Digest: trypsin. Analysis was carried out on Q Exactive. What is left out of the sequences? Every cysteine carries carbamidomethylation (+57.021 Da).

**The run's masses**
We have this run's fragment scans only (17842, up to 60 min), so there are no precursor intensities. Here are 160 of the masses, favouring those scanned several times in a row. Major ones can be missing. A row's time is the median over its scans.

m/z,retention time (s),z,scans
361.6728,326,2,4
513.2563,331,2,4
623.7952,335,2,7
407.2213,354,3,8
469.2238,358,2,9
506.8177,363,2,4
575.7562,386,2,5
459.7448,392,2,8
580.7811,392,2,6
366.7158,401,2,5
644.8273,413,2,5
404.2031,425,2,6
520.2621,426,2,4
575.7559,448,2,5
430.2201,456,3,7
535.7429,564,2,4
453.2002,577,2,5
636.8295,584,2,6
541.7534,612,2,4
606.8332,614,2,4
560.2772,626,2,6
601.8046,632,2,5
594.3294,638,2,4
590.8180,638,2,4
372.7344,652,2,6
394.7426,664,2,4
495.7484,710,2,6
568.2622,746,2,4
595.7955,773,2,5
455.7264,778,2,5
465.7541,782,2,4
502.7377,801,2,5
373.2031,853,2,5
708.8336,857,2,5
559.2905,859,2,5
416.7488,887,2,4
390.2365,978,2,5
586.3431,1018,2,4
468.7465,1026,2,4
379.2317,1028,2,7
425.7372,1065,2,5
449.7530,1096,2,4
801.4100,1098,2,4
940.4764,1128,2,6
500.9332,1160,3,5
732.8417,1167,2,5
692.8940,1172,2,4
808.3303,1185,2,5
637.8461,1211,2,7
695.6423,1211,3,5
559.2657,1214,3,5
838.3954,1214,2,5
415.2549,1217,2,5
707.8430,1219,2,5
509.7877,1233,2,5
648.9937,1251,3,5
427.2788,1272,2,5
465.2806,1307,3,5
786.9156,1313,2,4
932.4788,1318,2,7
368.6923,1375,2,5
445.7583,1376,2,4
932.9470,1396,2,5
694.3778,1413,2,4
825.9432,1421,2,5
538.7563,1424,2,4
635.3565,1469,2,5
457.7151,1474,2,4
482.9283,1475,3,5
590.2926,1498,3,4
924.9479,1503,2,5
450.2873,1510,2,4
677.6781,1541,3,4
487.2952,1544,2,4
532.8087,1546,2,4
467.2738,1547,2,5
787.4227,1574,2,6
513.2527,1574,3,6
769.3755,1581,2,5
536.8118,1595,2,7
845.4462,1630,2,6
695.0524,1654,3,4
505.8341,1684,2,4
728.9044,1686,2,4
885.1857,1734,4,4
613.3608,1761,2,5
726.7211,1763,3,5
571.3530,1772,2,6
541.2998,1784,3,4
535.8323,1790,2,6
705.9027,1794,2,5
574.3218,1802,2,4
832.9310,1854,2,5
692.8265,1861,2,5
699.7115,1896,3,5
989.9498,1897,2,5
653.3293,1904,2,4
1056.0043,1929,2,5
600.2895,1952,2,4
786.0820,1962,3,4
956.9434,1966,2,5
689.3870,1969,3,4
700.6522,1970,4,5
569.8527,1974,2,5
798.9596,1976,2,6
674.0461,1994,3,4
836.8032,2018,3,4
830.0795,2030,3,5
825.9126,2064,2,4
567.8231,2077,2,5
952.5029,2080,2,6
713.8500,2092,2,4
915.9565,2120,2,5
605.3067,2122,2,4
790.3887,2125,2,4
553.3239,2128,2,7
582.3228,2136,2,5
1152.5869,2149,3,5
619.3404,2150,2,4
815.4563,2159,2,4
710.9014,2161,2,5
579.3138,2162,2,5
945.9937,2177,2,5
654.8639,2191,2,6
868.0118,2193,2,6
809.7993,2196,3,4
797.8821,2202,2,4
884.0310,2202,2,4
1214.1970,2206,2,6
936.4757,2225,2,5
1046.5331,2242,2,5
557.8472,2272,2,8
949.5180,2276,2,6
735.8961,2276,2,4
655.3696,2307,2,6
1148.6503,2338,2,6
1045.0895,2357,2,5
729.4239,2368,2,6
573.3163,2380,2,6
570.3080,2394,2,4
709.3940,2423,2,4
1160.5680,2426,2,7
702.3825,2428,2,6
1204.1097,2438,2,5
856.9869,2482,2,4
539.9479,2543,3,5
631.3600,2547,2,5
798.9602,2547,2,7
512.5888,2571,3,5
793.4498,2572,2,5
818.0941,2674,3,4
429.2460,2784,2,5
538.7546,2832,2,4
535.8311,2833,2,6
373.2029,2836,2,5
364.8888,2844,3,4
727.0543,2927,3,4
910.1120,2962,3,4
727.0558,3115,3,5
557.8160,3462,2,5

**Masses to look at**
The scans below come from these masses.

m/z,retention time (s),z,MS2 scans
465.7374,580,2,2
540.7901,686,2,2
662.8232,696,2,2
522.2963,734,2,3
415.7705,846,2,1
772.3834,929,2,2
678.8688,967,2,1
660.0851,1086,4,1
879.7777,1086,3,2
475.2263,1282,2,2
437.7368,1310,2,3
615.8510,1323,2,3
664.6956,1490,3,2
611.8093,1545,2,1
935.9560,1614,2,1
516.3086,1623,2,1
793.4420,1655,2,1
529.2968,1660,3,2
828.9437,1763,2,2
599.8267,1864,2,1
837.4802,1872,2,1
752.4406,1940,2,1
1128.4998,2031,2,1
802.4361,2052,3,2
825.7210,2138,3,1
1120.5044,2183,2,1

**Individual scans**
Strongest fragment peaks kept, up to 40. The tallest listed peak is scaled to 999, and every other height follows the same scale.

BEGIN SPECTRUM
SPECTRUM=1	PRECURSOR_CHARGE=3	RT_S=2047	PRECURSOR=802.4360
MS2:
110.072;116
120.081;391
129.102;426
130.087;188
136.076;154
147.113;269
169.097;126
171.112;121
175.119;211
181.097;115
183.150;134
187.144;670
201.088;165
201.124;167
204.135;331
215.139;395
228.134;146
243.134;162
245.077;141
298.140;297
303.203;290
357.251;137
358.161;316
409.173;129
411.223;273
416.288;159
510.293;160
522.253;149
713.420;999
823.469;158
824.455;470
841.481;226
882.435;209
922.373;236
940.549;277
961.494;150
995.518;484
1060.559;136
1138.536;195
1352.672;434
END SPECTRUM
Peak assignments: 147.113 (y1+ +K), 204.135 (y2+ +G), 303.203 (y3+ +V), 416.288 (y4+ +I), 713.420 (y7+ +PAE), 841.481 (y8+ +Q), 940.549 (y9+ +V), 215.139 (b2+ +TL), 882.435 (b8+), 995.518 (b9+ +I), 1352.672 (b12+ +LED), 129.102 (y1-H2O+), 130.087 (y1-NH3+), 823.469 (y8-H2O+), 824.455 (y8-NH3+), 187.144 (a2+), 169.097 (PA internal), 201.088 (AE internal), 228.134 (NI internal), 243.134 (LE internal), 245.077 (ED internal), 298.140 (PAE internal), 358.161 (LED internal), 411.223 (PAEI internal), 510.293 (PAEIV internal), 110.072 (imm(H))
Hits:
- TLTSVHENILEDLVQPAEIVGK [confident, 99%]

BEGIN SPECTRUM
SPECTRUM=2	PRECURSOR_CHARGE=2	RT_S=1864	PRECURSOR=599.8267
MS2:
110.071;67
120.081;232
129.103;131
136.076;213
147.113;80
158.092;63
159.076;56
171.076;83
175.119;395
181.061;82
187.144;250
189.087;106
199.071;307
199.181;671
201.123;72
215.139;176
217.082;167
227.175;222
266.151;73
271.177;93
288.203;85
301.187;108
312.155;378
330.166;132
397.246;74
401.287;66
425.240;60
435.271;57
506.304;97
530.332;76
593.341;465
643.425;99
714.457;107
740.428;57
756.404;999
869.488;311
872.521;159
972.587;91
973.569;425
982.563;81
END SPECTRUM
Peak assignments: 175.119 (y1+ +R), 288.203 (y2+ +L), 435.271 (y3+ +F), 506.304 (y4+ +A), 593.341 (y5+ +S), 756.404 (y6+ +Y), 869.488 (y7+ +I), 982.563 (y8+ +L), 217.082 (b2+ +ES), 330.166 (b3+ +L), 158.092 (y1-NH3+), 271.177 (y2-NH3+), 199.071 (b2-H2O+), 312.155 (b3-H2O+), 425.240 (b4-H2O+), 189.087 (a2+), 159.076 (SA internal), 199.181 (LI-CO internal), 201.123 (SL internal), 227.175 (LI internal), 120.081 (imm(F)), 136.076 (imm(Y))
Hits:
- ESLIYSAFLR [confident, 99%]

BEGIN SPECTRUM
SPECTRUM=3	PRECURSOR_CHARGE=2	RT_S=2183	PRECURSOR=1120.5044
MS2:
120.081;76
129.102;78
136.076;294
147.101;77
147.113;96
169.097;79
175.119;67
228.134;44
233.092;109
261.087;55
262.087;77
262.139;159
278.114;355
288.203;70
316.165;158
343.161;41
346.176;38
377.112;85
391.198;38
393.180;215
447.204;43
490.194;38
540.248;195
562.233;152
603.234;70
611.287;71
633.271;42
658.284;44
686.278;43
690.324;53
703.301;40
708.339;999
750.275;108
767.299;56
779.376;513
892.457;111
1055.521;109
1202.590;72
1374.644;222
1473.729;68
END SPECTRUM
Peak assignments: 147.113 (y1+ +K), 262.139 (y2+ +D), 393.180 (y3+ +M), 540.248 (y4+ +F), 611.287 (y5+ +A), 708.339 (y6+ +P), 779.376 (y7+ +A), 892.457 (y8+ +I), 1055.521 (y9+ +Y), 1202.590 (y10+ +F), 1374.644 (y12+ +GD), 129.102 (y1-H2O+), 690.324 (y6-H2O+), 261.087 (b2-H2O+), 169.097 (AP internal), 316.165 (PAF internal), 447.204 (PAFM internal), 562.233 (PAFMD internal), 120.081 (imm(F)), 136.076 (imm(Y))
Hits:
- YDIDN(deam)MLGDFYIAPAFMDK [possible, 45%]
- YDIDNMLGDFYIAPAFMDK selected as M+1 [possible, 45%]
The 1 Da shift has two readings: isotope or deamidation.

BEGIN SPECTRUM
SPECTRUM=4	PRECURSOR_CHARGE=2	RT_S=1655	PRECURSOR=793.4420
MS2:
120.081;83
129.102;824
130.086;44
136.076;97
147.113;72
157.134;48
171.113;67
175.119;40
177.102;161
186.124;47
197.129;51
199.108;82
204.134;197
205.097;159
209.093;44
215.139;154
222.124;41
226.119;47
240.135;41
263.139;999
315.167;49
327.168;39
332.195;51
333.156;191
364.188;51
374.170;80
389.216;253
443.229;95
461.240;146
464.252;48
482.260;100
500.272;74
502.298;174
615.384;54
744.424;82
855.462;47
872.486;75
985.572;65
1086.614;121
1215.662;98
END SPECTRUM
Peak assignments: 147.113 (y1+ +K), 204.134 (y2+ +G), 332.195 (y3+ +Q), 389.216 (y4+ +G), 502.298 (y5+ +L), 615.384 (y6+ +I), 744.424 (y7+ +E), 872.486 (y8+ +Q), 985.572 (y9+ +L), 1086.614 (y10+ +T), 1215.662 (y11+ +E), 500.272 (b4+), 129.102 (y1-H2O+), 130.086 (y1-NH3+), 186.124 (y2-H2O+), 315.167 (y3-NH3+), 855.462 (y8-NH3+), 482.260 (b4-H2O+), 215.139 (a2+)
Hits:
- ELKETLQEILGQGK [confident, 99%]

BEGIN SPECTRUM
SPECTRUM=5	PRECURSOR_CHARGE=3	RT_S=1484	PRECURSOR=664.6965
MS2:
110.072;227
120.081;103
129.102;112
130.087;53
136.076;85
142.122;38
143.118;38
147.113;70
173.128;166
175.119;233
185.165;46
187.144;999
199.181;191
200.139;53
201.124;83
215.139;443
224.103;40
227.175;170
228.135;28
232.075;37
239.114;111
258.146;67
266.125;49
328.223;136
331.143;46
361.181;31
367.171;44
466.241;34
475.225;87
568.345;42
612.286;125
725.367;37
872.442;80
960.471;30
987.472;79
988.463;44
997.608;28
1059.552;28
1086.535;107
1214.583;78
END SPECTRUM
Peak assignments: 361.181 (y3+ +VDQ), 475.225 (y4+ +N), 612.286 (y5+ +H), 725.367 (y6+ +L), 872.442 (y7+ +F), 987.472 (y8+ +D), 1086.535 (y9+ +V), 1214.583 (y10+ +Q), 215.139 (b2+ +TI), 328.223 (b3+ +L), 187.144 (a2+), 201.124 (VT internal), 110.072 (imm(H)), 120.081 (imm(F))
Hits:
- TILLVTHQVDFLHNVDQ [probable, 90%]

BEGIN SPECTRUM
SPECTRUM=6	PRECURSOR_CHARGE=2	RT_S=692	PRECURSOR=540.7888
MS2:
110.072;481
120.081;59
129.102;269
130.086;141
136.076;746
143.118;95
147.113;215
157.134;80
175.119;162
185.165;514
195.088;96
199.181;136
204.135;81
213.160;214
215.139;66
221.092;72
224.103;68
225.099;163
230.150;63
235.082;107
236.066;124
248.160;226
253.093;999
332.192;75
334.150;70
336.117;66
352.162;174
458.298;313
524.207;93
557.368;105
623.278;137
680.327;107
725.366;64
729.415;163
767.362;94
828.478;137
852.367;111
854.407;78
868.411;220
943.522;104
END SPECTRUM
Peak assignments: 147.113 (y1+ +K), 204.135 (y2+ +G), 332.192 (y3+ +Q), 680.327 (y6+ +NSF), 767.362 (y7+ +S), 868.411 (y8+ +T), 213.160 (b2+ +VL), 129.102 (y1-H2O+), 130.086 (y1-NH3+), 185.165 (a2+), 120.081 (imm(F))
Hits:
- VLTSNSFQGK [confident, 99%]

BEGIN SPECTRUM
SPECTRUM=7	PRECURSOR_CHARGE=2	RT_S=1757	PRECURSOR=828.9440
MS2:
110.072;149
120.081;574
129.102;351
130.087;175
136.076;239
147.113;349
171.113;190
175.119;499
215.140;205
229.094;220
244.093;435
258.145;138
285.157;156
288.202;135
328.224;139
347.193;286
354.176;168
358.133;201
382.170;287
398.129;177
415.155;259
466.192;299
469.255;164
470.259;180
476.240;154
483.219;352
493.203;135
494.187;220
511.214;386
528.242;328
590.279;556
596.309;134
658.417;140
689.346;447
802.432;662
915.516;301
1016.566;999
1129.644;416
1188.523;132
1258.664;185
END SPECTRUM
Peak assignments: 147.113 (y1+ +K), 347.193 (y3+ +AE), 476.240 (y4+ +E), 590.279 (y5+ +N), 689.346 (y6+ +V), 802.432 (y7+ +L), 915.516 (y8+ +I), 1016.566 (y9+ +T), 1129.644 (y10+ +I), 171.113 (b2+ +IG), 285.157 (b3+ +N), 528.242 (b5+ +NE), 129.102 (y1-H2O+), 130.087 (y1-NH3+), 258.145 (y2-H2O+), 382.170 (b4-NH3+), 511.214 (b5-NH3+), 215.140 (IT internal), 229.094 (NN internal), 244.093 (NE internal), 328.224 (ITI internal), 358.133 (NNE internal), 415.155 (GNNE internal)
Hits:
- IGNNEITILVNEAEK [confident, 99%]

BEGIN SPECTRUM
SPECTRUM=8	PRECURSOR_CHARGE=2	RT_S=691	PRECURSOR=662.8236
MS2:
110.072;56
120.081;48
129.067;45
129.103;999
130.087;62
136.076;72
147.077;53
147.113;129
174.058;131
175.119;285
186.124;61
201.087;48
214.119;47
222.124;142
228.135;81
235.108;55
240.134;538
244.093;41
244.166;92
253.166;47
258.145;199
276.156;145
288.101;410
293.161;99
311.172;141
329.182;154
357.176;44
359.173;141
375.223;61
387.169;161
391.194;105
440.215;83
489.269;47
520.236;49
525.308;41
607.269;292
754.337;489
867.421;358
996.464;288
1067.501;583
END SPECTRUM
Peak assignments: 147.113 (y1+ +K), 276.156 (y2+ +E), 996.464 (y8+), 1067.501 (y9+ +A), 258.145 (b2+ +KE), 329.182 (b3+ +A), 129.103 (y1-H2O+), 130.087 (y1-NH3+), 240.134 (b2-H2O+), 311.172 (b3-H2O+), 120.081 (imm(F))
Hits:
- KEAFMEELAEK [probable, 90%]

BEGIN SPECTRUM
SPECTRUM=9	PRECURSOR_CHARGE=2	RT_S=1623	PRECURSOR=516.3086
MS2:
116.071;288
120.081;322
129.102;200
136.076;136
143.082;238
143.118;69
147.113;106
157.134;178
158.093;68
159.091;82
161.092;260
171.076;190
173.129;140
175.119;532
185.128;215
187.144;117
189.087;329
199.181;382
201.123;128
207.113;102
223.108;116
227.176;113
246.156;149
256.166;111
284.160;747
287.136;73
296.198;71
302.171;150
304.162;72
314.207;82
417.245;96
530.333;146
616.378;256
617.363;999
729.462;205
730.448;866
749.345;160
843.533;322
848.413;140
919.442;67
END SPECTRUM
Peak assignments: 175.119 (y1+ +R), 304.162 (y2+ +E), 417.245 (y3+ +I), 530.333 (y4+ +L), 617.363 (y5+ +S), 730.448 (y6+ +I), 843.533 (y7+ +I), 189.087 (b2+ +ST), 302.171 (b3+ +I), 158.093 (y1-NH3+), 287.136 (y2-NH3+), 171.076 (b2-H2O+), 284.160 (b3-H2O+), 161.092 (a2+), 173.129 (IS-CO internal), 199.181 (II-CO internal), 201.123 (IS internal), 227.176 (II internal), 296.198 (IIS-H2O internal), 314.207 (IIS internal)
Hits:
- STIISLIER [confident, 99%]

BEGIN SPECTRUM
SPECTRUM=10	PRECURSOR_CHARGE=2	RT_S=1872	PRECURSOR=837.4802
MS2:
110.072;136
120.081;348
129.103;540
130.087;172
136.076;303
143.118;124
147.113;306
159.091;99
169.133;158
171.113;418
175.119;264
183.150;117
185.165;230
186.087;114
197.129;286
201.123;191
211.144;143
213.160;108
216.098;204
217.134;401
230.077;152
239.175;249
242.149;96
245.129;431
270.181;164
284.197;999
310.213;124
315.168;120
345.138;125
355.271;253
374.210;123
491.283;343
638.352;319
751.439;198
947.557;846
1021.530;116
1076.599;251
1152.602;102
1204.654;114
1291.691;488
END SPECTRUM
Peak assignments: 147.113 (y1+ +K), 491.283 (y5+), 638.352 (y6+ +F), 751.439 (y7+ +L), 947.557 (y9+ +PV), 1076.599 (y10+ +E), 1204.654 (y11+ +Q), 1291.691 (y12+ +S), 171.113 (b2+ +IG), 284.197 (b3+ +L), 129.103 (y1-H2O+), 130.087 (y1-NH3+), 143.118 (a2+), 169.133 (PV-CO internal), 185.165 (LV-CO internal), 197.129 (PV internal), 201.123 (SI internal), 213.160 (LV internal), 216.098 (SQ internal), 270.181 (GLV internal), 310.213 (PVL internal), 315.168 (VSQ internal), 345.138 (SQE internal), 120.081 (imm(F))
Hits:
- IGLVSQEPVLFGSSIK [confident, 99%]

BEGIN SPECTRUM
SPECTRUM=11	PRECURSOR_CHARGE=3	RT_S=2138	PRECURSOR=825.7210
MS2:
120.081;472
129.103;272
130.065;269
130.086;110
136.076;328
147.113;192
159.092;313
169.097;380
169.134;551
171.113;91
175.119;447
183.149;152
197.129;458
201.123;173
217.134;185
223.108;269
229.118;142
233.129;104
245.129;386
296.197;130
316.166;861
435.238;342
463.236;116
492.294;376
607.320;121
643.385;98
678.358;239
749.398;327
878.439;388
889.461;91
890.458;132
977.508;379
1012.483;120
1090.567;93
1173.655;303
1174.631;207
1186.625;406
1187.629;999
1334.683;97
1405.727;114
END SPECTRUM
Peak assignments: 175.119 (y1+ +R), 492.294 (y4+ +GFL), 607.320 (y5+ +D), 678.358 (y6+ +A), 749.398 (y7+ +A), 878.439 (y8+ +E), 977.508 (y9+ +V), 223.108 (a2+), 296.197 (PVV internal), 120.081 (imm(F)), 136.076 (imm(Y)), 159.092 (imm(W))
Hits:
- SYNDKYESWEPVVEAADGFLR [probable, 90%]

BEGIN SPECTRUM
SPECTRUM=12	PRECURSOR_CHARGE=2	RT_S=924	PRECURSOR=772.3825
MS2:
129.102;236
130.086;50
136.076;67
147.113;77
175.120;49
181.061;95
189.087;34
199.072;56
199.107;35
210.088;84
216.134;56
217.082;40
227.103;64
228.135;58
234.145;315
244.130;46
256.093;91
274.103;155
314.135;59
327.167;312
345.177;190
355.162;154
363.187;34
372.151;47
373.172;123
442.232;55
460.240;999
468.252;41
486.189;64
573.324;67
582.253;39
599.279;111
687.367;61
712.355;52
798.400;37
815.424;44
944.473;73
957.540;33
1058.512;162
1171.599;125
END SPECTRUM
Peak assignments: 147.113 (y1+ +K), 234.145 (y2+ +S), 363.187 (y3+ +E), 460.240 (y4+ +P), 573.324 (y5+ +I), 687.367 (y6+ +N), 815.424 (y7+ +Q), 944.473 (y8+ +E), 1058.512 (y9+ +N), 1171.599 (y10+ +I), 217.082 (b2+ +ES), 274.103 (b3+ +G), 373.172 (b4+ +V), 129.102 (y1-H2O+), 130.086 (y1-NH3+), 216.134 (y2-H2O+), 345.177 (y3-H2O+), 442.232 (y4-H2O+), 798.400 (y7-NH3+), 199.072 (b2-H2O+), 256.093 (b3-H2O+), 355.162 (b4-H2O+), 189.087 (a2+), 199.107 (PE-CO internal), 227.103 (PE internal), 228.135 (IN internal), 244.130 (SGV internal), 314.135 (PES internal), 372.151 (NEQ internal)
Hits:
- ESGVINEQNIPESK [confident, 99%]

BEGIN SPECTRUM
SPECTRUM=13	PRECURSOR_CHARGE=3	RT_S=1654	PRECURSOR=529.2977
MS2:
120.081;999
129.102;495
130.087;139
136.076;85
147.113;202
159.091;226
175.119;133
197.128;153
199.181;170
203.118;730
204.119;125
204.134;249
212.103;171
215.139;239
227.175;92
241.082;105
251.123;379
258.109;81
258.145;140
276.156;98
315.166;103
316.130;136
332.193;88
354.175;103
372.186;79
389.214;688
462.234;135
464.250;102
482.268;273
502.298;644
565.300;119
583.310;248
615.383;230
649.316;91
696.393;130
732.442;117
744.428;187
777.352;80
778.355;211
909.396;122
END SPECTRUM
Same neutral mass as scan 4, at another charge and at about the same time. The peaks in common include scan 4's y1+, y2+, y3+, y4+, y5+, y6+ and y7+.
Peak assignments: 147.113 (y1+ +K), 204.134 (y2+ +G), 332.193 (y3+ +Q), 389.214 (y4+ +G), 502.298 (y5+ +L), 615.383 (y6+ +I), 744.428 (y7+ +E), 129.102 (y1-H2O+), 130.087 (y1-NH3+), 315.166 (y3-NH3+), 372.186 (y4-NH3+), 583.310 (b5-H2O+), 696.393 (b6-H2O+), 215.139 (a2+)
Hits:
- ELKETLQEILGQGK [confident, 99%]

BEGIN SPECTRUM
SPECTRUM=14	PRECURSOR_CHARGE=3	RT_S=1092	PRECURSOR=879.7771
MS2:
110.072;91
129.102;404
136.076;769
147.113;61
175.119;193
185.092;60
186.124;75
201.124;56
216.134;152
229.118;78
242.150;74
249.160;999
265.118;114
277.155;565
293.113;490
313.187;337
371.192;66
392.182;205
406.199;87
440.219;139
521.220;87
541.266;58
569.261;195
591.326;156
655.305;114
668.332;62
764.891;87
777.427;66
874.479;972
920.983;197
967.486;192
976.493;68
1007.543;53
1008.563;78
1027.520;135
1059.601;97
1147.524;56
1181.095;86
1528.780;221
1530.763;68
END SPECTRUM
Peak assignments: 175.119 (y1+ +R), 591.326 (y5+), 777.427 (y7+ +SV), 874.479 (y8+ +P), 1059.601 (y10+ +GK), 1528.780 (y14+), 764.891 (y14++), 277.155 (b2+ +YI), 440.219 (b3+ +Y), 569.261 (b4+ +E), 249.160 (a2+), 541.266 (a4+), 185.092 (PS internal), 186.124 (GK internal), 265.118 (YE-CO internal), 293.113 (YE internal), 313.187 (KPS internal), 406.199 (IYE internal), 655.305 (PEQDGK internal), 136.076 (imm(Y))
Hits:
- YIYEIEPAKPEQDGKPSVGPVYR selected as M+2 [probable, 90%]

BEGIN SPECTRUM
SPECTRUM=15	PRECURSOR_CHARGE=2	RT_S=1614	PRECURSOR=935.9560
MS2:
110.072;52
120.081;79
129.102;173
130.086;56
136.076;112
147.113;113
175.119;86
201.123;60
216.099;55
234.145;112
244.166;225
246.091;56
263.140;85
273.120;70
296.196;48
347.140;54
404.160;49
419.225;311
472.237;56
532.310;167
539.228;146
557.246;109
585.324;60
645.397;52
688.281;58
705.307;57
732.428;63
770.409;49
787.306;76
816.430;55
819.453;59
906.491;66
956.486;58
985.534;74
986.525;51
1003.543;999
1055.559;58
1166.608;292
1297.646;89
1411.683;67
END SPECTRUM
Peak assignments: 147.113 (y1+ +K), 234.145 (y2+ +S), 419.225 (y4+ +GQ), 532.310 (y5+ +L), 645.397 (y6+ +L), 732.428 (y7+ +S), 819.453 (y8+ +S), 906.491 (y9+ +S), 1003.543 (y10+ +P), 1166.608 (y11+ +Y), 1297.646 (y12+ +M), 1411.683 (y13+ +N), 705.307 (b7+), 129.102 (y1-H2O+), 130.086 (y1-NH3+), 985.534 (y10-H2O+), 986.525 (y10-NH3+), 688.281 (b7-NH3+), 201.123 (SL internal), 216.099 (TN internal), 246.091 (NM internal), 273.120 (GTN internal), 347.140 (TNM internal), 404.160 (MGTN internal), 472.237 (PSSSL internal), 585.324 (PSSSLL internal), 136.076 (imm(Y))
Hits:
- LGMGTNMYPSSSLLGQSK [confident, 99%]

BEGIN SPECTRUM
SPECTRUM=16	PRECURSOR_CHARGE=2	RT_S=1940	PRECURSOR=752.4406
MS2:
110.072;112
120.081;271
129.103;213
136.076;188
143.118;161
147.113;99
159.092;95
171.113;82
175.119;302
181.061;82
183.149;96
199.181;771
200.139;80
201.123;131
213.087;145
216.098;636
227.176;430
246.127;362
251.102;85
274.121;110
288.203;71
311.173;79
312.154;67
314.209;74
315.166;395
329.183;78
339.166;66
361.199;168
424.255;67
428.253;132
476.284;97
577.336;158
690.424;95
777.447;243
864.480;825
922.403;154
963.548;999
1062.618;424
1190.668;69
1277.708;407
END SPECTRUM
Peak assignments: 175.119 (y1+ +R), 288.203 (y2+ +L), 476.284 (y4+ +TS), 577.336 (y5+ +T), 777.447 (y7+ +SL), 864.480 (y8+ +S), 963.548 (y9+ +V), 1062.618 (y10+ +V), 1190.668 (y11+ +Q), 1277.708 (y12+ +S), 227.176 (b2+ +LI), 314.209 (b3+ +S), 424.255 (b4-H2O+), 199.181 (a2+), 201.123 (IS internal), 216.098 (SQ internal), 311.173 (ISQ-H2O internal), 315.166 (SQV internal), 329.183 (ISQ internal), 428.253 (ISQV internal)
Hits:
- LISQVVSSLTTSLR [confident, 99%]

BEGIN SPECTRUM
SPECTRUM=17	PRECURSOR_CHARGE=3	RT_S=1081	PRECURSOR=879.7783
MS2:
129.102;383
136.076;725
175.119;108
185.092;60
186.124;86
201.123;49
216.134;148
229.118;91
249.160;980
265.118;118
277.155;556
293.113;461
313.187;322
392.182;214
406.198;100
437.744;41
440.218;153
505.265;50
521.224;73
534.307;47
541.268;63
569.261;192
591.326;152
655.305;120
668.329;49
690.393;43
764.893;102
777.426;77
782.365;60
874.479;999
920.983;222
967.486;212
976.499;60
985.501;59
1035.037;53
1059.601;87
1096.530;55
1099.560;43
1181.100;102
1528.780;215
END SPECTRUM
Peak assignments: 175.119 (y1+ +R), 534.307 (y4+ +PVY), 591.326 (y5+ +G), 690.393 (y6+ +V), 777.426 (y7+ +S), 874.479 (y8+ +P), 437.744 (y8++), 1059.601 (y10+ +GK), 1528.780 (y14+), 764.893 (y14++), 277.155 (b2+ +YI), 440.218 (b3+ +Y), 569.261 (b4+ +E), 249.160 (a2+), 541.268 (a4+), 185.092 (PS internal), 186.124 (GK internal), 265.118 (YE-CO internal), 293.113 (YE internal), 313.187 (KPS internal), 406.198 (IYE internal), 655.305 (PEQDGK internal), 136.076 (imm(Y))
Hits:
- YIYEIEPAKPEQDGKPSVGPVYR selected as M+2 [probable, 90%]

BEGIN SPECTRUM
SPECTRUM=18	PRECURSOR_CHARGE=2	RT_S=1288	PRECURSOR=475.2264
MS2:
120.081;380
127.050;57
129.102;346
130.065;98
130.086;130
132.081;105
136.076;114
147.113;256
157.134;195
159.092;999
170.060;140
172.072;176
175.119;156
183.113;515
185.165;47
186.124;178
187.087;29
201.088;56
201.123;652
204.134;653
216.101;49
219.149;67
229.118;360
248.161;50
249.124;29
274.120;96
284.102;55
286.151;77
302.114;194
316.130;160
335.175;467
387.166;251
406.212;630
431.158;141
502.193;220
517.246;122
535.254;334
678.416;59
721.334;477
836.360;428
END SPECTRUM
Peak assignments: 147.113 (y1+ +K), 204.134 (y2+ +G), 335.175 (y3+ +M), 406.212 (y4+ +A), 535.254 (y5+ +E), 721.334 (y6+ +W), 836.360 (y7+ +D), 229.118 (b2+ +LD), 129.102 (y1-H2O+), 130.086 (y1-NH3+), 186.124 (y2-H2O+), 517.246 (y5-H2O+), 201.123 (a2+), 201.088 (EA internal), 274.120 (DW-CO internal), 302.114 (DW internal), 316.130 (WE internal), 387.166 (WEA internal), 431.158 (DWE internal), 502.193 (DWEA internal), 159.092 (imm(W))
Hits:
- LDWEAMGK [confident, 99%]

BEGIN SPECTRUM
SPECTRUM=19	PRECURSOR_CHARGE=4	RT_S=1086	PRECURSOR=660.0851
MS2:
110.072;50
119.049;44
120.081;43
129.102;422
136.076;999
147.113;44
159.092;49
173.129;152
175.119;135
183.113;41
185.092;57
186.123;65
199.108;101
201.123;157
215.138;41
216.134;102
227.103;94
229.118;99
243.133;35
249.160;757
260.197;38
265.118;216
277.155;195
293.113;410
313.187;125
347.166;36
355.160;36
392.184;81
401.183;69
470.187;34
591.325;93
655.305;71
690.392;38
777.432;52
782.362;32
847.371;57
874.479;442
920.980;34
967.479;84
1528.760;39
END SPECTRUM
Peak assignments: 175.119 (y1+ +R), 591.325 (y5+), 690.392 (y6+ +V), 777.432 (y7+ +S), 874.479 (y8+ +P), 277.155 (b2+ +YI), 249.160 (a2+), 185.092 (PS internal), 186.123 (GK internal), 199.108 (EP-CO internal), 215.138 (EI-CO internal), 227.103 (EP internal), 243.133 (EI internal), 265.118 (YE-CO internal), 293.113 (YE internal), 313.187 (KPS internal), 355.160 (PEQ internal), 470.187 (PEQD internal), 655.305 (PEQDGK internal), 136.076 (imm(Y))
Hits:
- YIYEIEPAKPEQDGKPSVGPVYR selected as M+2 [possible, 45%]
- YIYEIEPAKPEQ(deam)DGKPSVGPVYR selected as M+1 [possible, 45%]
The 1 Da shift has two readings: isotope or deamidation.

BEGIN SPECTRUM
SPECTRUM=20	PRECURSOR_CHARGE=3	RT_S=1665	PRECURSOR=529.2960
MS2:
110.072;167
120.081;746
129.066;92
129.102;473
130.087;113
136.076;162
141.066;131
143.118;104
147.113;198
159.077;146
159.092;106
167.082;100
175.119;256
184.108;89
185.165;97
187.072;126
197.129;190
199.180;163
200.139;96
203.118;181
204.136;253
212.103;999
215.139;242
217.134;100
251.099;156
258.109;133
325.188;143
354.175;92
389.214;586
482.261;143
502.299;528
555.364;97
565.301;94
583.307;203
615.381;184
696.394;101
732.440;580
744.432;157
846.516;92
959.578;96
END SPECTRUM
The same neutral mass as scan 4, at another charge and at about the same time. Shared peaks include scan 4's y1+, y2+, y4+, y5+, y6+ and y7+.
Peak assignments: 147.113 (y1+ +K), 204.136 (y2+ +G), 389.214 (y4+ +GQ), 502.299 (y5+ +L), 615.381 (y6+ +I), 744.432 (y7+ +E), 129.102 (y1-H2O+), 130.087 (y1-NH3+), 482.261 (b4-H2O+), 583.307 (b5-H2O+), 696.394 (b6-H2O+), 215.139 (a2+)
Hits:
- ELKETLQEILGQGK [probable, 90%]

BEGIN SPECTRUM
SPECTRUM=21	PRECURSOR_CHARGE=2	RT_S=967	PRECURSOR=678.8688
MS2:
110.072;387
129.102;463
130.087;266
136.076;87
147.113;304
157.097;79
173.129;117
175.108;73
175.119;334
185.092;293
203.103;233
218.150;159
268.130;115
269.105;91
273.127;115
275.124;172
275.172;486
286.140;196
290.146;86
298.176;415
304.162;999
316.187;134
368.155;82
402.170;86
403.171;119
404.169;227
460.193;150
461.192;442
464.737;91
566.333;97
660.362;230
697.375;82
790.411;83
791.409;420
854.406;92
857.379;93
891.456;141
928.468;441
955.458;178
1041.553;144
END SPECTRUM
Peak assignments: 175.119 (y1+ +R), 304.162 (y2+ +E), 660.362 (y5+ +LKD), 791.409 (y6+ +M), 928.468 (y7+ +H), 464.737 (y7++), 1041.553 (y8+ +L), 203.103 (b2+ +TT), 316.187 (b3+ +L), 566.333 (b5+ +LH), 697.375 (b6+ +M), 185.092 (b2-H2O+), 298.176 (b3-H2O+), 175.108 (a2+), 269.105 (HM internal), 110.072 (imm(H))
Hits:
- TTLLHMLKDER [confident, 99%]

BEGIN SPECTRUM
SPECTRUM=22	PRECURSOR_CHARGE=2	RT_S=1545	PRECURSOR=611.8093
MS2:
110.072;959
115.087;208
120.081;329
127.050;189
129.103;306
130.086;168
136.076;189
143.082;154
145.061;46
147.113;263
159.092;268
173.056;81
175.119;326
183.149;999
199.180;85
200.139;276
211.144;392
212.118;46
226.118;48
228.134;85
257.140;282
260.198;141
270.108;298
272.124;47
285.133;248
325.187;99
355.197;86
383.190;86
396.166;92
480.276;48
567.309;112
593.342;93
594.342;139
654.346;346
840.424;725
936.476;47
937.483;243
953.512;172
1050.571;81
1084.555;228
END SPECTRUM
Peak assignments: 147.113 (y1+ +K), 260.198 (y2+ +L), 480.276 (y4+ +GY), 567.309 (y5+ +S), 654.346 (y6+ +S), 840.424 (y7+ +W), 953.512 (y8+ +L), 1050.571 (y9+ +P), 173.056 (b2+ +GD), 270.108 (b3+ +P), 383.190 (b4+ +L), 129.103 (y1-H2O+), 130.086 (y1-NH3+), 936.476 (y8-NH3+), 145.061 (a2+), 355.197 (a4+), 136.076 (imm(Y)), 159.092 (imm(W))
Hits:
- GDPLWSSGYLK [confident, 99%]

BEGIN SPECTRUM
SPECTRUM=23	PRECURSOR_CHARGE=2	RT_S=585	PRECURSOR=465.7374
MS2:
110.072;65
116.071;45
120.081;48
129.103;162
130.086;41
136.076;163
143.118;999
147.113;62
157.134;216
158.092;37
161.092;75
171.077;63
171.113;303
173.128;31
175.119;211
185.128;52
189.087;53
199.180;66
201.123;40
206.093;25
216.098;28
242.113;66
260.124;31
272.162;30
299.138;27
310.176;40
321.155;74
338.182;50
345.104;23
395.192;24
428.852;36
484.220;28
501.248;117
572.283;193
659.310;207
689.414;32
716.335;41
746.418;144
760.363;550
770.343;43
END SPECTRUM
Peak assignments: 175.119 (y1+ +R), 338.182 (y2+ +Y), 501.248 (y3+ +Y), 572.283 (y4+ +A), 659.310 (y5+ +S), 760.363 (y6+ +T), 171.113 (b2+ +AV), 272.162 (b3+ +T), 158.092 (y1-NH3+), 321.155 (y2-NH3+), 484.220 (y3-NH3+), 143.118 (a2+), 161.092 (TS-CO internal), 171.077 (TS-H2O internal), 173.128 (VT-CO internal), 189.087 (TS internal), 201.123 (VT internal), 242.113 (TSA-H2O internal), 260.124 (TSA internal), 136.076 (imm(Y))
Hits:
- AVTSAYYR [confident, 99%]

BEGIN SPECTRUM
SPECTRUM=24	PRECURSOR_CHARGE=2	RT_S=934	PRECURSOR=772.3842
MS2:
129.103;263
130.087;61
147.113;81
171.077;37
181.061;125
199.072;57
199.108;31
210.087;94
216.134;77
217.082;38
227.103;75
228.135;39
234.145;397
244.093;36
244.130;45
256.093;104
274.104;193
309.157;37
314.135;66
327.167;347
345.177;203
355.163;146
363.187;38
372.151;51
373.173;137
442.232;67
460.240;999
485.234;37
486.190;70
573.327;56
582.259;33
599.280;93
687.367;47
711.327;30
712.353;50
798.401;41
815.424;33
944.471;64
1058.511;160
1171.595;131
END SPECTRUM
Same precursor as scan 12 and at about the same time. The peaks in common include that scan's y3+, y4+, y5+, y6+, y7+, y8+, y9+ and y10+.
Peak assignments: 147.113 (y1+ +K), 234.145 (y2+ +S), 363.187 (y3+ +E), 460.240 (y4+ +P), 573.327 (y5+ +I), 687.367 (y6+ +N), 815.424 (y7+ +Q), 944.471 (y8+ +E), 1058.511 (y9+ +N), 1171.595 (y10+ +I), 217.082 (b2+ +ES), 274.104 (b3+ +G), 373.173 (b4+ +V), 129.103 (y1-H2O+), 130.087 (y1-NH3+), 216.134 (y2-H2O+), 345.177 (y3-H2O+), 442.232 (y4-H2O+), 798.401 (y7-NH3+), 199.072 (b2-H2O+), 256.093 (b3-H2O+), 355.163 (b4-H2O+), 711.327 (b7-H2O+), 199.108 (PE-CO internal), 227.103 (PE internal), 228.135 (IN internal), 244.093 (NE internal), 244.130 (SGV internal), 314.135 (PES internal), 372.151 (NEQ internal), 485.234 (INEQ internal)
Hits:
- ESGVINEQNIPESK [confident, 99%]

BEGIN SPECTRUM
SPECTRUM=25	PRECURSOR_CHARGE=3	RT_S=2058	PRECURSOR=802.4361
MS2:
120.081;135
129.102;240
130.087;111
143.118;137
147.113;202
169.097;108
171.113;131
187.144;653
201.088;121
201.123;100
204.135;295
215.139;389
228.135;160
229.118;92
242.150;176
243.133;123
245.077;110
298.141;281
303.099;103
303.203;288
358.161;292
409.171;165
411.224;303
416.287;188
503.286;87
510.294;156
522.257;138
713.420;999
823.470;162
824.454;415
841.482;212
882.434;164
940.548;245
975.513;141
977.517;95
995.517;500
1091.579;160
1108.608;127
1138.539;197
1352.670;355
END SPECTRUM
Same precursor as scan 1 and at about the same time. Shared peaks include scan 1's b12+, y1+, y2+, y3+, y4+, y7+, y8+ and y9+.
Peak assignments: 147.113 (y1+ +K), 204.135 (y2+ +G), 303.203 (y3+ +V), 416.287 (y4+ +I), 713.420 (y7+ +PAE), 841.482 (y8+ +Q), 940.548 (y9+ +V), 215.139 (b2+ +TL), 882.434 (b8+), 995.517 (b9+ +I), 1108.608 (b10+ +L), 1352.670 (b12+ +ED), 129.102 (y1-H2O+), 130.087 (y1-NH3+), 823.470 (y8-H2O+), 824.454 (y8-NH3+), 1091.579 (b10-NH3+), 187.144 (a2+), 169.097 (PA internal), 201.088 (AE internal), 201.123 (DL-CO internal), 228.135 (NI internal), 229.118 (DL internal), 243.133 (LE internal), 245.077 (ED internal), 298.141 (PAE internal), 358.161 (LED internal), 411.224 (PAEI internal), 510.294 (PAEIV internal)
Hits:
- TLTSVHENILEDLVQPAEIVGK [confident, 99%]

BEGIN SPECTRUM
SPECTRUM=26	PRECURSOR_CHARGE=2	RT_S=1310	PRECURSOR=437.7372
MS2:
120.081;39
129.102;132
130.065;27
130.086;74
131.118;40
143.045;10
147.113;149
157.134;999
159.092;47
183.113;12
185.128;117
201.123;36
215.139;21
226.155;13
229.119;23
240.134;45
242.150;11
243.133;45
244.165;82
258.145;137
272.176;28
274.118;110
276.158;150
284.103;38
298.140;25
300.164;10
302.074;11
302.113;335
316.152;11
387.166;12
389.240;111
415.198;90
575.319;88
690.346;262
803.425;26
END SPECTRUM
Peak assignments: 147.113 (y1+ +K), 276.158 (y2+ +E), 389.240 (y3+ +L), 575.319 (y4+ +W), 690.346 (y5+ +D), 803.425 (y6+ +I), 185.128 (b2+ +AI), 129.102 (y1-H2O+), 130.086 (y1-NH3+), 258.145 (y2-H2O+), 157.134 (a2+), 201.123 (ID-CO internal), 215.139 (LE-CO internal), 229.119 (ID internal), 243.133 (LE internal), 274.118 (DW-CO internal), 302.113 (DW internal), 415.198 (IDW internal), 159.092 (imm(W))
Hits:
- AIDWLEK [confident, 99%]

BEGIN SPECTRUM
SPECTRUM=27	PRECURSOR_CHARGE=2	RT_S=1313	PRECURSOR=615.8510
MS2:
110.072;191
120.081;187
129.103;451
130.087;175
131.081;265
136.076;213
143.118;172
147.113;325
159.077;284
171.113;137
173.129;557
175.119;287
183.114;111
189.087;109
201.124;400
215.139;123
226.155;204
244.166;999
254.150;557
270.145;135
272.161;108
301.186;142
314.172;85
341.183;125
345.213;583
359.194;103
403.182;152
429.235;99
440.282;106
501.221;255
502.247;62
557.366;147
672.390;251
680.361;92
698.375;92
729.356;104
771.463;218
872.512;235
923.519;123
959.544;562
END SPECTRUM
Peak assignments: 147.113 (y1+ +K), 244.166 (y2+ +P), 345.213 (y3+ +T), 557.366 (y5+ +VL), 672.390 (y6+ +D), 771.463 (y7+ +V), 872.512 (y8+ +T), 959.544 (y9+ +S), 159.077 (b2+ +AS), 272.161 (b3+ +I), 359.194 (b4+ +S), 129.103 (y1-H2O+), 130.087 (y1-NH3+), 226.155 (y2-H2O+), 254.150 (b3-H2O+), 341.183 (b4-H2O+), 131.081 (a2+), 173.129 (SI-CO internal), 183.114 (SI-H2O internal), 189.087 (ST internal), 201.124 (SI internal), 215.139 (LT internal), 314.172 (VDV internal), 403.182 (STVD internal), 429.235 (DVLT internal)
Hits:
- ASISTVDVLTPK [confident, 99%]

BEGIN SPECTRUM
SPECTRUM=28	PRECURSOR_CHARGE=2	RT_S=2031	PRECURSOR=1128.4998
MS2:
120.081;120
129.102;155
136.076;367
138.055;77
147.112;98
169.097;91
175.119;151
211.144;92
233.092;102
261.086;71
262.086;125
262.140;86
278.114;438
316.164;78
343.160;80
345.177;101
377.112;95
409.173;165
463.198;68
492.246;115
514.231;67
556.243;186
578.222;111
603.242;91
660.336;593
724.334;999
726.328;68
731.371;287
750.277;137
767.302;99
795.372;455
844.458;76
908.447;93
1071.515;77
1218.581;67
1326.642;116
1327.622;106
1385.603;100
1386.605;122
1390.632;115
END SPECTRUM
Peak assignments: 147.112 (y1+ +K), 262.140 (y2+ +D), 409.173 (y3+ +M(ox)), 556.243 (y4+ +F), 724.334 (y6+ +PA), 795.372 (y7+ +A), 908.447 (y8+ +I), 1071.515 (y9+ +Y), 1218.581 (y10+ +F), 1390.632 (y12+ +GD), 129.102 (y1-H2O+), 345.177 (y3-CH4SO+), 492.246 (y4-CH4SO+), 660.336 (y6-CH4SO+), 731.371 (y7-CH4SO+), 844.458 (y8-CH4SO+), 1326.642 (y12-CH4SO+), 261.086 (b2-H2O+), 169.097 (AP internal), 316.164 (PAF internal), 463.198 (PAFM(ox) internal), 578.222 (PAFM(ox)D internal), 120.081 (imm(F)), 136.076 (imm(Y))
Hits:
- YDIDN(deam)MLGDFYIAPAFM(ox)DK [likely, 70%]
- YDIDNMLGDFYIAPAFM(ox)DK selected as M+1 [unlikely, 15%]
The 1 Da shift has two readings: isotope or deamidation.

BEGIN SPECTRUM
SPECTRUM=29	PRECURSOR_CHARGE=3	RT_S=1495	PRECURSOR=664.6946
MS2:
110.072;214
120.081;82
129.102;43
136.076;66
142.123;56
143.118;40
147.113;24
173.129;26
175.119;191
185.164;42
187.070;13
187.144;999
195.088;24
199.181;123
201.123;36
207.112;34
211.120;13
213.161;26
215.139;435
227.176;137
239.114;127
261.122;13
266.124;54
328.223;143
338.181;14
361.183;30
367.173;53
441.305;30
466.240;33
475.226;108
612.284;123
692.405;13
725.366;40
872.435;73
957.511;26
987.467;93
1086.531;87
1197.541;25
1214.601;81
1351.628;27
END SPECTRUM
Same precursor as scan 5 and at about the same time. Shared peaks include scan 5's b3+, y4+, y5+, y6+, y7+, y8+, y9+ and y10+.
Peak assignments: 475.226 (y4+), 612.284 (y5+ +H), 725.366 (y6+ +L), 872.435 (y7+ +F), 987.467 (y8+ +D), 1086.531 (y9+ +V), 1214.601 (y10+ +Q), 1351.628 (y11+ +H), 215.139 (b2+ +TI), 328.223 (b3+ +L), 441.305 (b4+ +L), 1197.541 (y10-NH3+), 187.144 (a2+), 199.181 (IL-CO internal), 211.120 (TH-CO internal), 213.161 (LV internal), 227.176 (IL internal), 239.114 (TH internal), 367.173 (THQ internal), 110.072 (imm(H)), 120.081 (imm(F))
Hits:
- TILLVTHQVDFLHNVDQ [probable, 90%]

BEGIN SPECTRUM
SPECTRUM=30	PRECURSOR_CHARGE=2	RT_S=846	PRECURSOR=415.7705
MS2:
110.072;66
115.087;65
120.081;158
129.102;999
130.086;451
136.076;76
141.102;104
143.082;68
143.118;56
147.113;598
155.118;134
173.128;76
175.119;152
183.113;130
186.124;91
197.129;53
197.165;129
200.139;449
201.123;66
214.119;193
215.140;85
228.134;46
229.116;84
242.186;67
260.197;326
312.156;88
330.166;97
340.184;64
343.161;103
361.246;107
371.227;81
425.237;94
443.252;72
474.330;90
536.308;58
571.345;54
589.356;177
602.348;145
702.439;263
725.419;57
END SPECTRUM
Peak assignments: 147.113 (y1+ +K), 260.197 (y2+ +L), 361.246 (y3+ +T), 474.330 (y4+ +L), 589.356 (y5+ +D), 702.439 (y6+ +L), 242.186 (b2+ +KL), 571.345 (b5+ +DLT), 129.102 (y1-H2O+), 130.086 (y1-NH3+), 340.184 (b3-NH3+), 312.156 (DLT-H2O internal), 330.166 (DLT internal), 443.252 (LDLT internal)
Hits:
- KLDLTLK [confident, 98%]

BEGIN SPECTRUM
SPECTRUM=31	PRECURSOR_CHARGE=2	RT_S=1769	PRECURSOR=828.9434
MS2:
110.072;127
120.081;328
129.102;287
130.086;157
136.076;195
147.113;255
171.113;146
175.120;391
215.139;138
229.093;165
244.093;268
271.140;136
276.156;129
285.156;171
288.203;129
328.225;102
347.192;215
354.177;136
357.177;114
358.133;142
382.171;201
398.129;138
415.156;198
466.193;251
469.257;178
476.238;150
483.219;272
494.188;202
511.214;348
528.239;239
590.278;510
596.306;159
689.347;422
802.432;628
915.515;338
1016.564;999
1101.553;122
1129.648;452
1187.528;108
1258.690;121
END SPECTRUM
The same precursor as scan 7 and at about the same time. Shared peaks include that scan's y3+, y4+, y5+, y6+, y7+, y8+, y9+ and y10+.
Peak assignments: 147.113 (y1+ +K), 276.156 (y2+ +E), 347.192 (y3+ +A), 476.238 (y4+ +E), 590.278 (y5+ +N), 689.347 (y6+ +V), 802.432 (y7+ +L), 915.515 (y8+ +I), 1016.564 (y9+ +T), 1129.648 (y10+ +I), 1258.690 (y11+ +E), 171.113 (b2+ +IG), 285.156 (b3+ +N), 528.239 (b5+ +NE), 129.102 (y1-H2O+), 130.086 (y1-NH3+), 382.171 (b4-NH3+), 511.214 (b5-NH3+), 215.139 (IT internal), 229.093 (NN internal), 244.093 (NE internal), 328.225 (ITI internal), 357.177 (NEI internal), 415.156 (GNNE internal)
Hits:
- IGNNEITILVNEAEK [confident, 99%]

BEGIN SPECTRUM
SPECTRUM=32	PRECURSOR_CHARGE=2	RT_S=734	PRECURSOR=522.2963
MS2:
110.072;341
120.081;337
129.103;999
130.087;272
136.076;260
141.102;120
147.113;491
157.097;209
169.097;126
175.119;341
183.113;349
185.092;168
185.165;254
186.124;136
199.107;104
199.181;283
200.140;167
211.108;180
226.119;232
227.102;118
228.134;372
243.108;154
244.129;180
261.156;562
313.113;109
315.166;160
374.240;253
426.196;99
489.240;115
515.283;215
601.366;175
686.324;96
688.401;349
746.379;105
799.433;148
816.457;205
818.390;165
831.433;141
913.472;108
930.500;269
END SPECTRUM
Peak assignments: 147.113 (y1+ +K), 261.156 (y2+ +N), 374.240 (y3+ +L), 601.366 (y5+ +NL), 688.401 (y6+ +S), 816.457 (y7+ +Q), 930.500 (y8+ +N), 228.134 (b2+ +IN), 129.103 (y1-H2O+), 130.087 (y1-NH3+), 244.129 (y2-NH3+), 799.433 (y7-NH3+), 913.472 (y8-NH3+), 211.108 (b2-NH3+), 426.196 (b4-NH3+), 200.140 (a2+), 243.108 (NQ internal), 315.166 (SNL internal)
Hits:
- INQSNLLNK [confident, 99%]

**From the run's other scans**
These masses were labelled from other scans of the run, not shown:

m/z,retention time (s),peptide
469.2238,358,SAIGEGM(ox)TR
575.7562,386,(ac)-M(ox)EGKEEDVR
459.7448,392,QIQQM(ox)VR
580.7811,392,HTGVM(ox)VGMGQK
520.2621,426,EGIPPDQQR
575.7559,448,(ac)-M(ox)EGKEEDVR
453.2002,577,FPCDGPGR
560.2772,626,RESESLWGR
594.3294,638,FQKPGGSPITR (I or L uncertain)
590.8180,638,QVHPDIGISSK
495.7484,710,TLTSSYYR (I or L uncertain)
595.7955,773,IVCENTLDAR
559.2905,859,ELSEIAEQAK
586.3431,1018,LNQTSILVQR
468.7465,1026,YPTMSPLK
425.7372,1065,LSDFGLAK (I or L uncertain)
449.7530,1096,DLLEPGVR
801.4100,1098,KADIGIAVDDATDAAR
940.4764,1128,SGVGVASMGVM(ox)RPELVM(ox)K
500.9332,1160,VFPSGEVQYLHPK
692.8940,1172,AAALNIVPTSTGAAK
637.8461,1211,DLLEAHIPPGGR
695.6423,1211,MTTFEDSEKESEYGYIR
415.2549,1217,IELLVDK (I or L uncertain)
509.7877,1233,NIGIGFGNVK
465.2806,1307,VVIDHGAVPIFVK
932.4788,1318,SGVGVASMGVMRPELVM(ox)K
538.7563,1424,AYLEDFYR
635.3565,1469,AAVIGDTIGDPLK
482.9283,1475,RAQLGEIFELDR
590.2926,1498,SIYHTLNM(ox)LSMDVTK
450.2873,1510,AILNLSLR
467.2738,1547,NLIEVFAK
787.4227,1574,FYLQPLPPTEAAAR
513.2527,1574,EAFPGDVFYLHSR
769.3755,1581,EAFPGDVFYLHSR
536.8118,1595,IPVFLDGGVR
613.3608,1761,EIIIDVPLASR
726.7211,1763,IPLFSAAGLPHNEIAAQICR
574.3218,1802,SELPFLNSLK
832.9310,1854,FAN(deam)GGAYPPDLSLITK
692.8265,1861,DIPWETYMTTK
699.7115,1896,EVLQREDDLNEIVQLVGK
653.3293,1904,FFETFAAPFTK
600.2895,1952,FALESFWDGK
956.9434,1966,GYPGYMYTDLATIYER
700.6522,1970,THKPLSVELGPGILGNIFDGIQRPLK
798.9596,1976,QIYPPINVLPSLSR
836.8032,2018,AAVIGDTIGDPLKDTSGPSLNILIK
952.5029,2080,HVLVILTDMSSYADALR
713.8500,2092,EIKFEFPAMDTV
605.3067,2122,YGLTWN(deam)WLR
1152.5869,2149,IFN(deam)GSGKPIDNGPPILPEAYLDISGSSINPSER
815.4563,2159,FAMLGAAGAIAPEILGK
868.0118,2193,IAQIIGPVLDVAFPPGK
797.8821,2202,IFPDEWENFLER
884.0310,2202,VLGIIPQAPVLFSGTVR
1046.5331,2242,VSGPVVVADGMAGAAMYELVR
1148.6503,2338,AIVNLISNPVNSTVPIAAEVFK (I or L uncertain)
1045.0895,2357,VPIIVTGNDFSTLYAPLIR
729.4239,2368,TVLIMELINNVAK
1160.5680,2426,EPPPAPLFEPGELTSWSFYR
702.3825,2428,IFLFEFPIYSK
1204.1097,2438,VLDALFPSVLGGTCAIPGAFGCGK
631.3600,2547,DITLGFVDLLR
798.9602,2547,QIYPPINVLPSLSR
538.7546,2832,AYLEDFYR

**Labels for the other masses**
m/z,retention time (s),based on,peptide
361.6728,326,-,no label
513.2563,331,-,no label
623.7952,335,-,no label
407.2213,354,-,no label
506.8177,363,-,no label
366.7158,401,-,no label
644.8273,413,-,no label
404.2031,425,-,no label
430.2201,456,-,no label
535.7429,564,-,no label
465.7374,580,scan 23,AVTSAYYR
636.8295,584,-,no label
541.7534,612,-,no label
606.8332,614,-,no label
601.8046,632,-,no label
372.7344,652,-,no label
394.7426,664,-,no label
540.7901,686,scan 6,VLTSNSFQGK
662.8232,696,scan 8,KEAFMEELAEK
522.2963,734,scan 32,INQSNLLNK
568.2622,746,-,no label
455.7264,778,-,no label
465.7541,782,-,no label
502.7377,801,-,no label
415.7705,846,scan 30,KLDLTLK
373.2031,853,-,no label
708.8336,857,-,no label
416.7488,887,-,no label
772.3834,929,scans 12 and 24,ESGVINEQNIPESK
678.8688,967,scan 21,TTLLHMLKDER
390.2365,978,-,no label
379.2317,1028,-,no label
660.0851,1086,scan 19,YIYEIEPAKPEQDGKPSVGPVYR selected as M+2 (uncertain)
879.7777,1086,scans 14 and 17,YIYEIEPAKPEQDGKPSVGPVYR selected as M+2
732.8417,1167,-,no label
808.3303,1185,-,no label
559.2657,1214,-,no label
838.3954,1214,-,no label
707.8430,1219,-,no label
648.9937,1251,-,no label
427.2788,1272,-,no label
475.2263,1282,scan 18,LDWEAMGK
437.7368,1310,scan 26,AIDWLEK
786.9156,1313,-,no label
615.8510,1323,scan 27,ASISTVDVLTPK
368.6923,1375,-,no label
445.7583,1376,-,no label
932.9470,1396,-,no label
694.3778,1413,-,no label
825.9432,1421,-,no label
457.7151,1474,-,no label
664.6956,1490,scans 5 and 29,TILLVTHQVDFLHNVDQ
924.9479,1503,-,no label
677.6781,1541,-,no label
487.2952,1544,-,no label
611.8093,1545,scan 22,GDPLWSSGYLK
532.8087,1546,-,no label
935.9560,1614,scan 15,LGMGTNMYPSSSLLGQSK
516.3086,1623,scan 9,STIISLIER
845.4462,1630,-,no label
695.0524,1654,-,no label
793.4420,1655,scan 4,ELKETLQEILGQGK
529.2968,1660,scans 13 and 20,ELKETLQEILGQGK
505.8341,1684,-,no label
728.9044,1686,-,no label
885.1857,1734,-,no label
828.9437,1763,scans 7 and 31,IGNNEITILVNEAEK
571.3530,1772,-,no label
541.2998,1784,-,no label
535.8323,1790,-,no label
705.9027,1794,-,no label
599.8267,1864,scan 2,ESLIYSAFLR
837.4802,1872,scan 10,IGLVSQEPVLFGSSIK
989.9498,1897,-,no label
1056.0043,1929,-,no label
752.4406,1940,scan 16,LISQVVSSLTTSLR
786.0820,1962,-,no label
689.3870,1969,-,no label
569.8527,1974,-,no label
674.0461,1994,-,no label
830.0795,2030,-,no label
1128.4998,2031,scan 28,YDIDN(deam)MLGDFYIAPAFM(ox)DK (uncertain)
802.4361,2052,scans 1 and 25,TLTSVHENILEDLVQPAEIVGK
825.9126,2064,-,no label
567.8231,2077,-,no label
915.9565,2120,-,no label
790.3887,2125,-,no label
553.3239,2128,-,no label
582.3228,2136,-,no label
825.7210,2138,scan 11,SYNDKYESWEPVVEAADGFLR
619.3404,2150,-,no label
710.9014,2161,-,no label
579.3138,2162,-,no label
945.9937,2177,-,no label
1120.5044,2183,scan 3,YDIDN(deam)MLGDFYIAPAFMDK (uncertain)
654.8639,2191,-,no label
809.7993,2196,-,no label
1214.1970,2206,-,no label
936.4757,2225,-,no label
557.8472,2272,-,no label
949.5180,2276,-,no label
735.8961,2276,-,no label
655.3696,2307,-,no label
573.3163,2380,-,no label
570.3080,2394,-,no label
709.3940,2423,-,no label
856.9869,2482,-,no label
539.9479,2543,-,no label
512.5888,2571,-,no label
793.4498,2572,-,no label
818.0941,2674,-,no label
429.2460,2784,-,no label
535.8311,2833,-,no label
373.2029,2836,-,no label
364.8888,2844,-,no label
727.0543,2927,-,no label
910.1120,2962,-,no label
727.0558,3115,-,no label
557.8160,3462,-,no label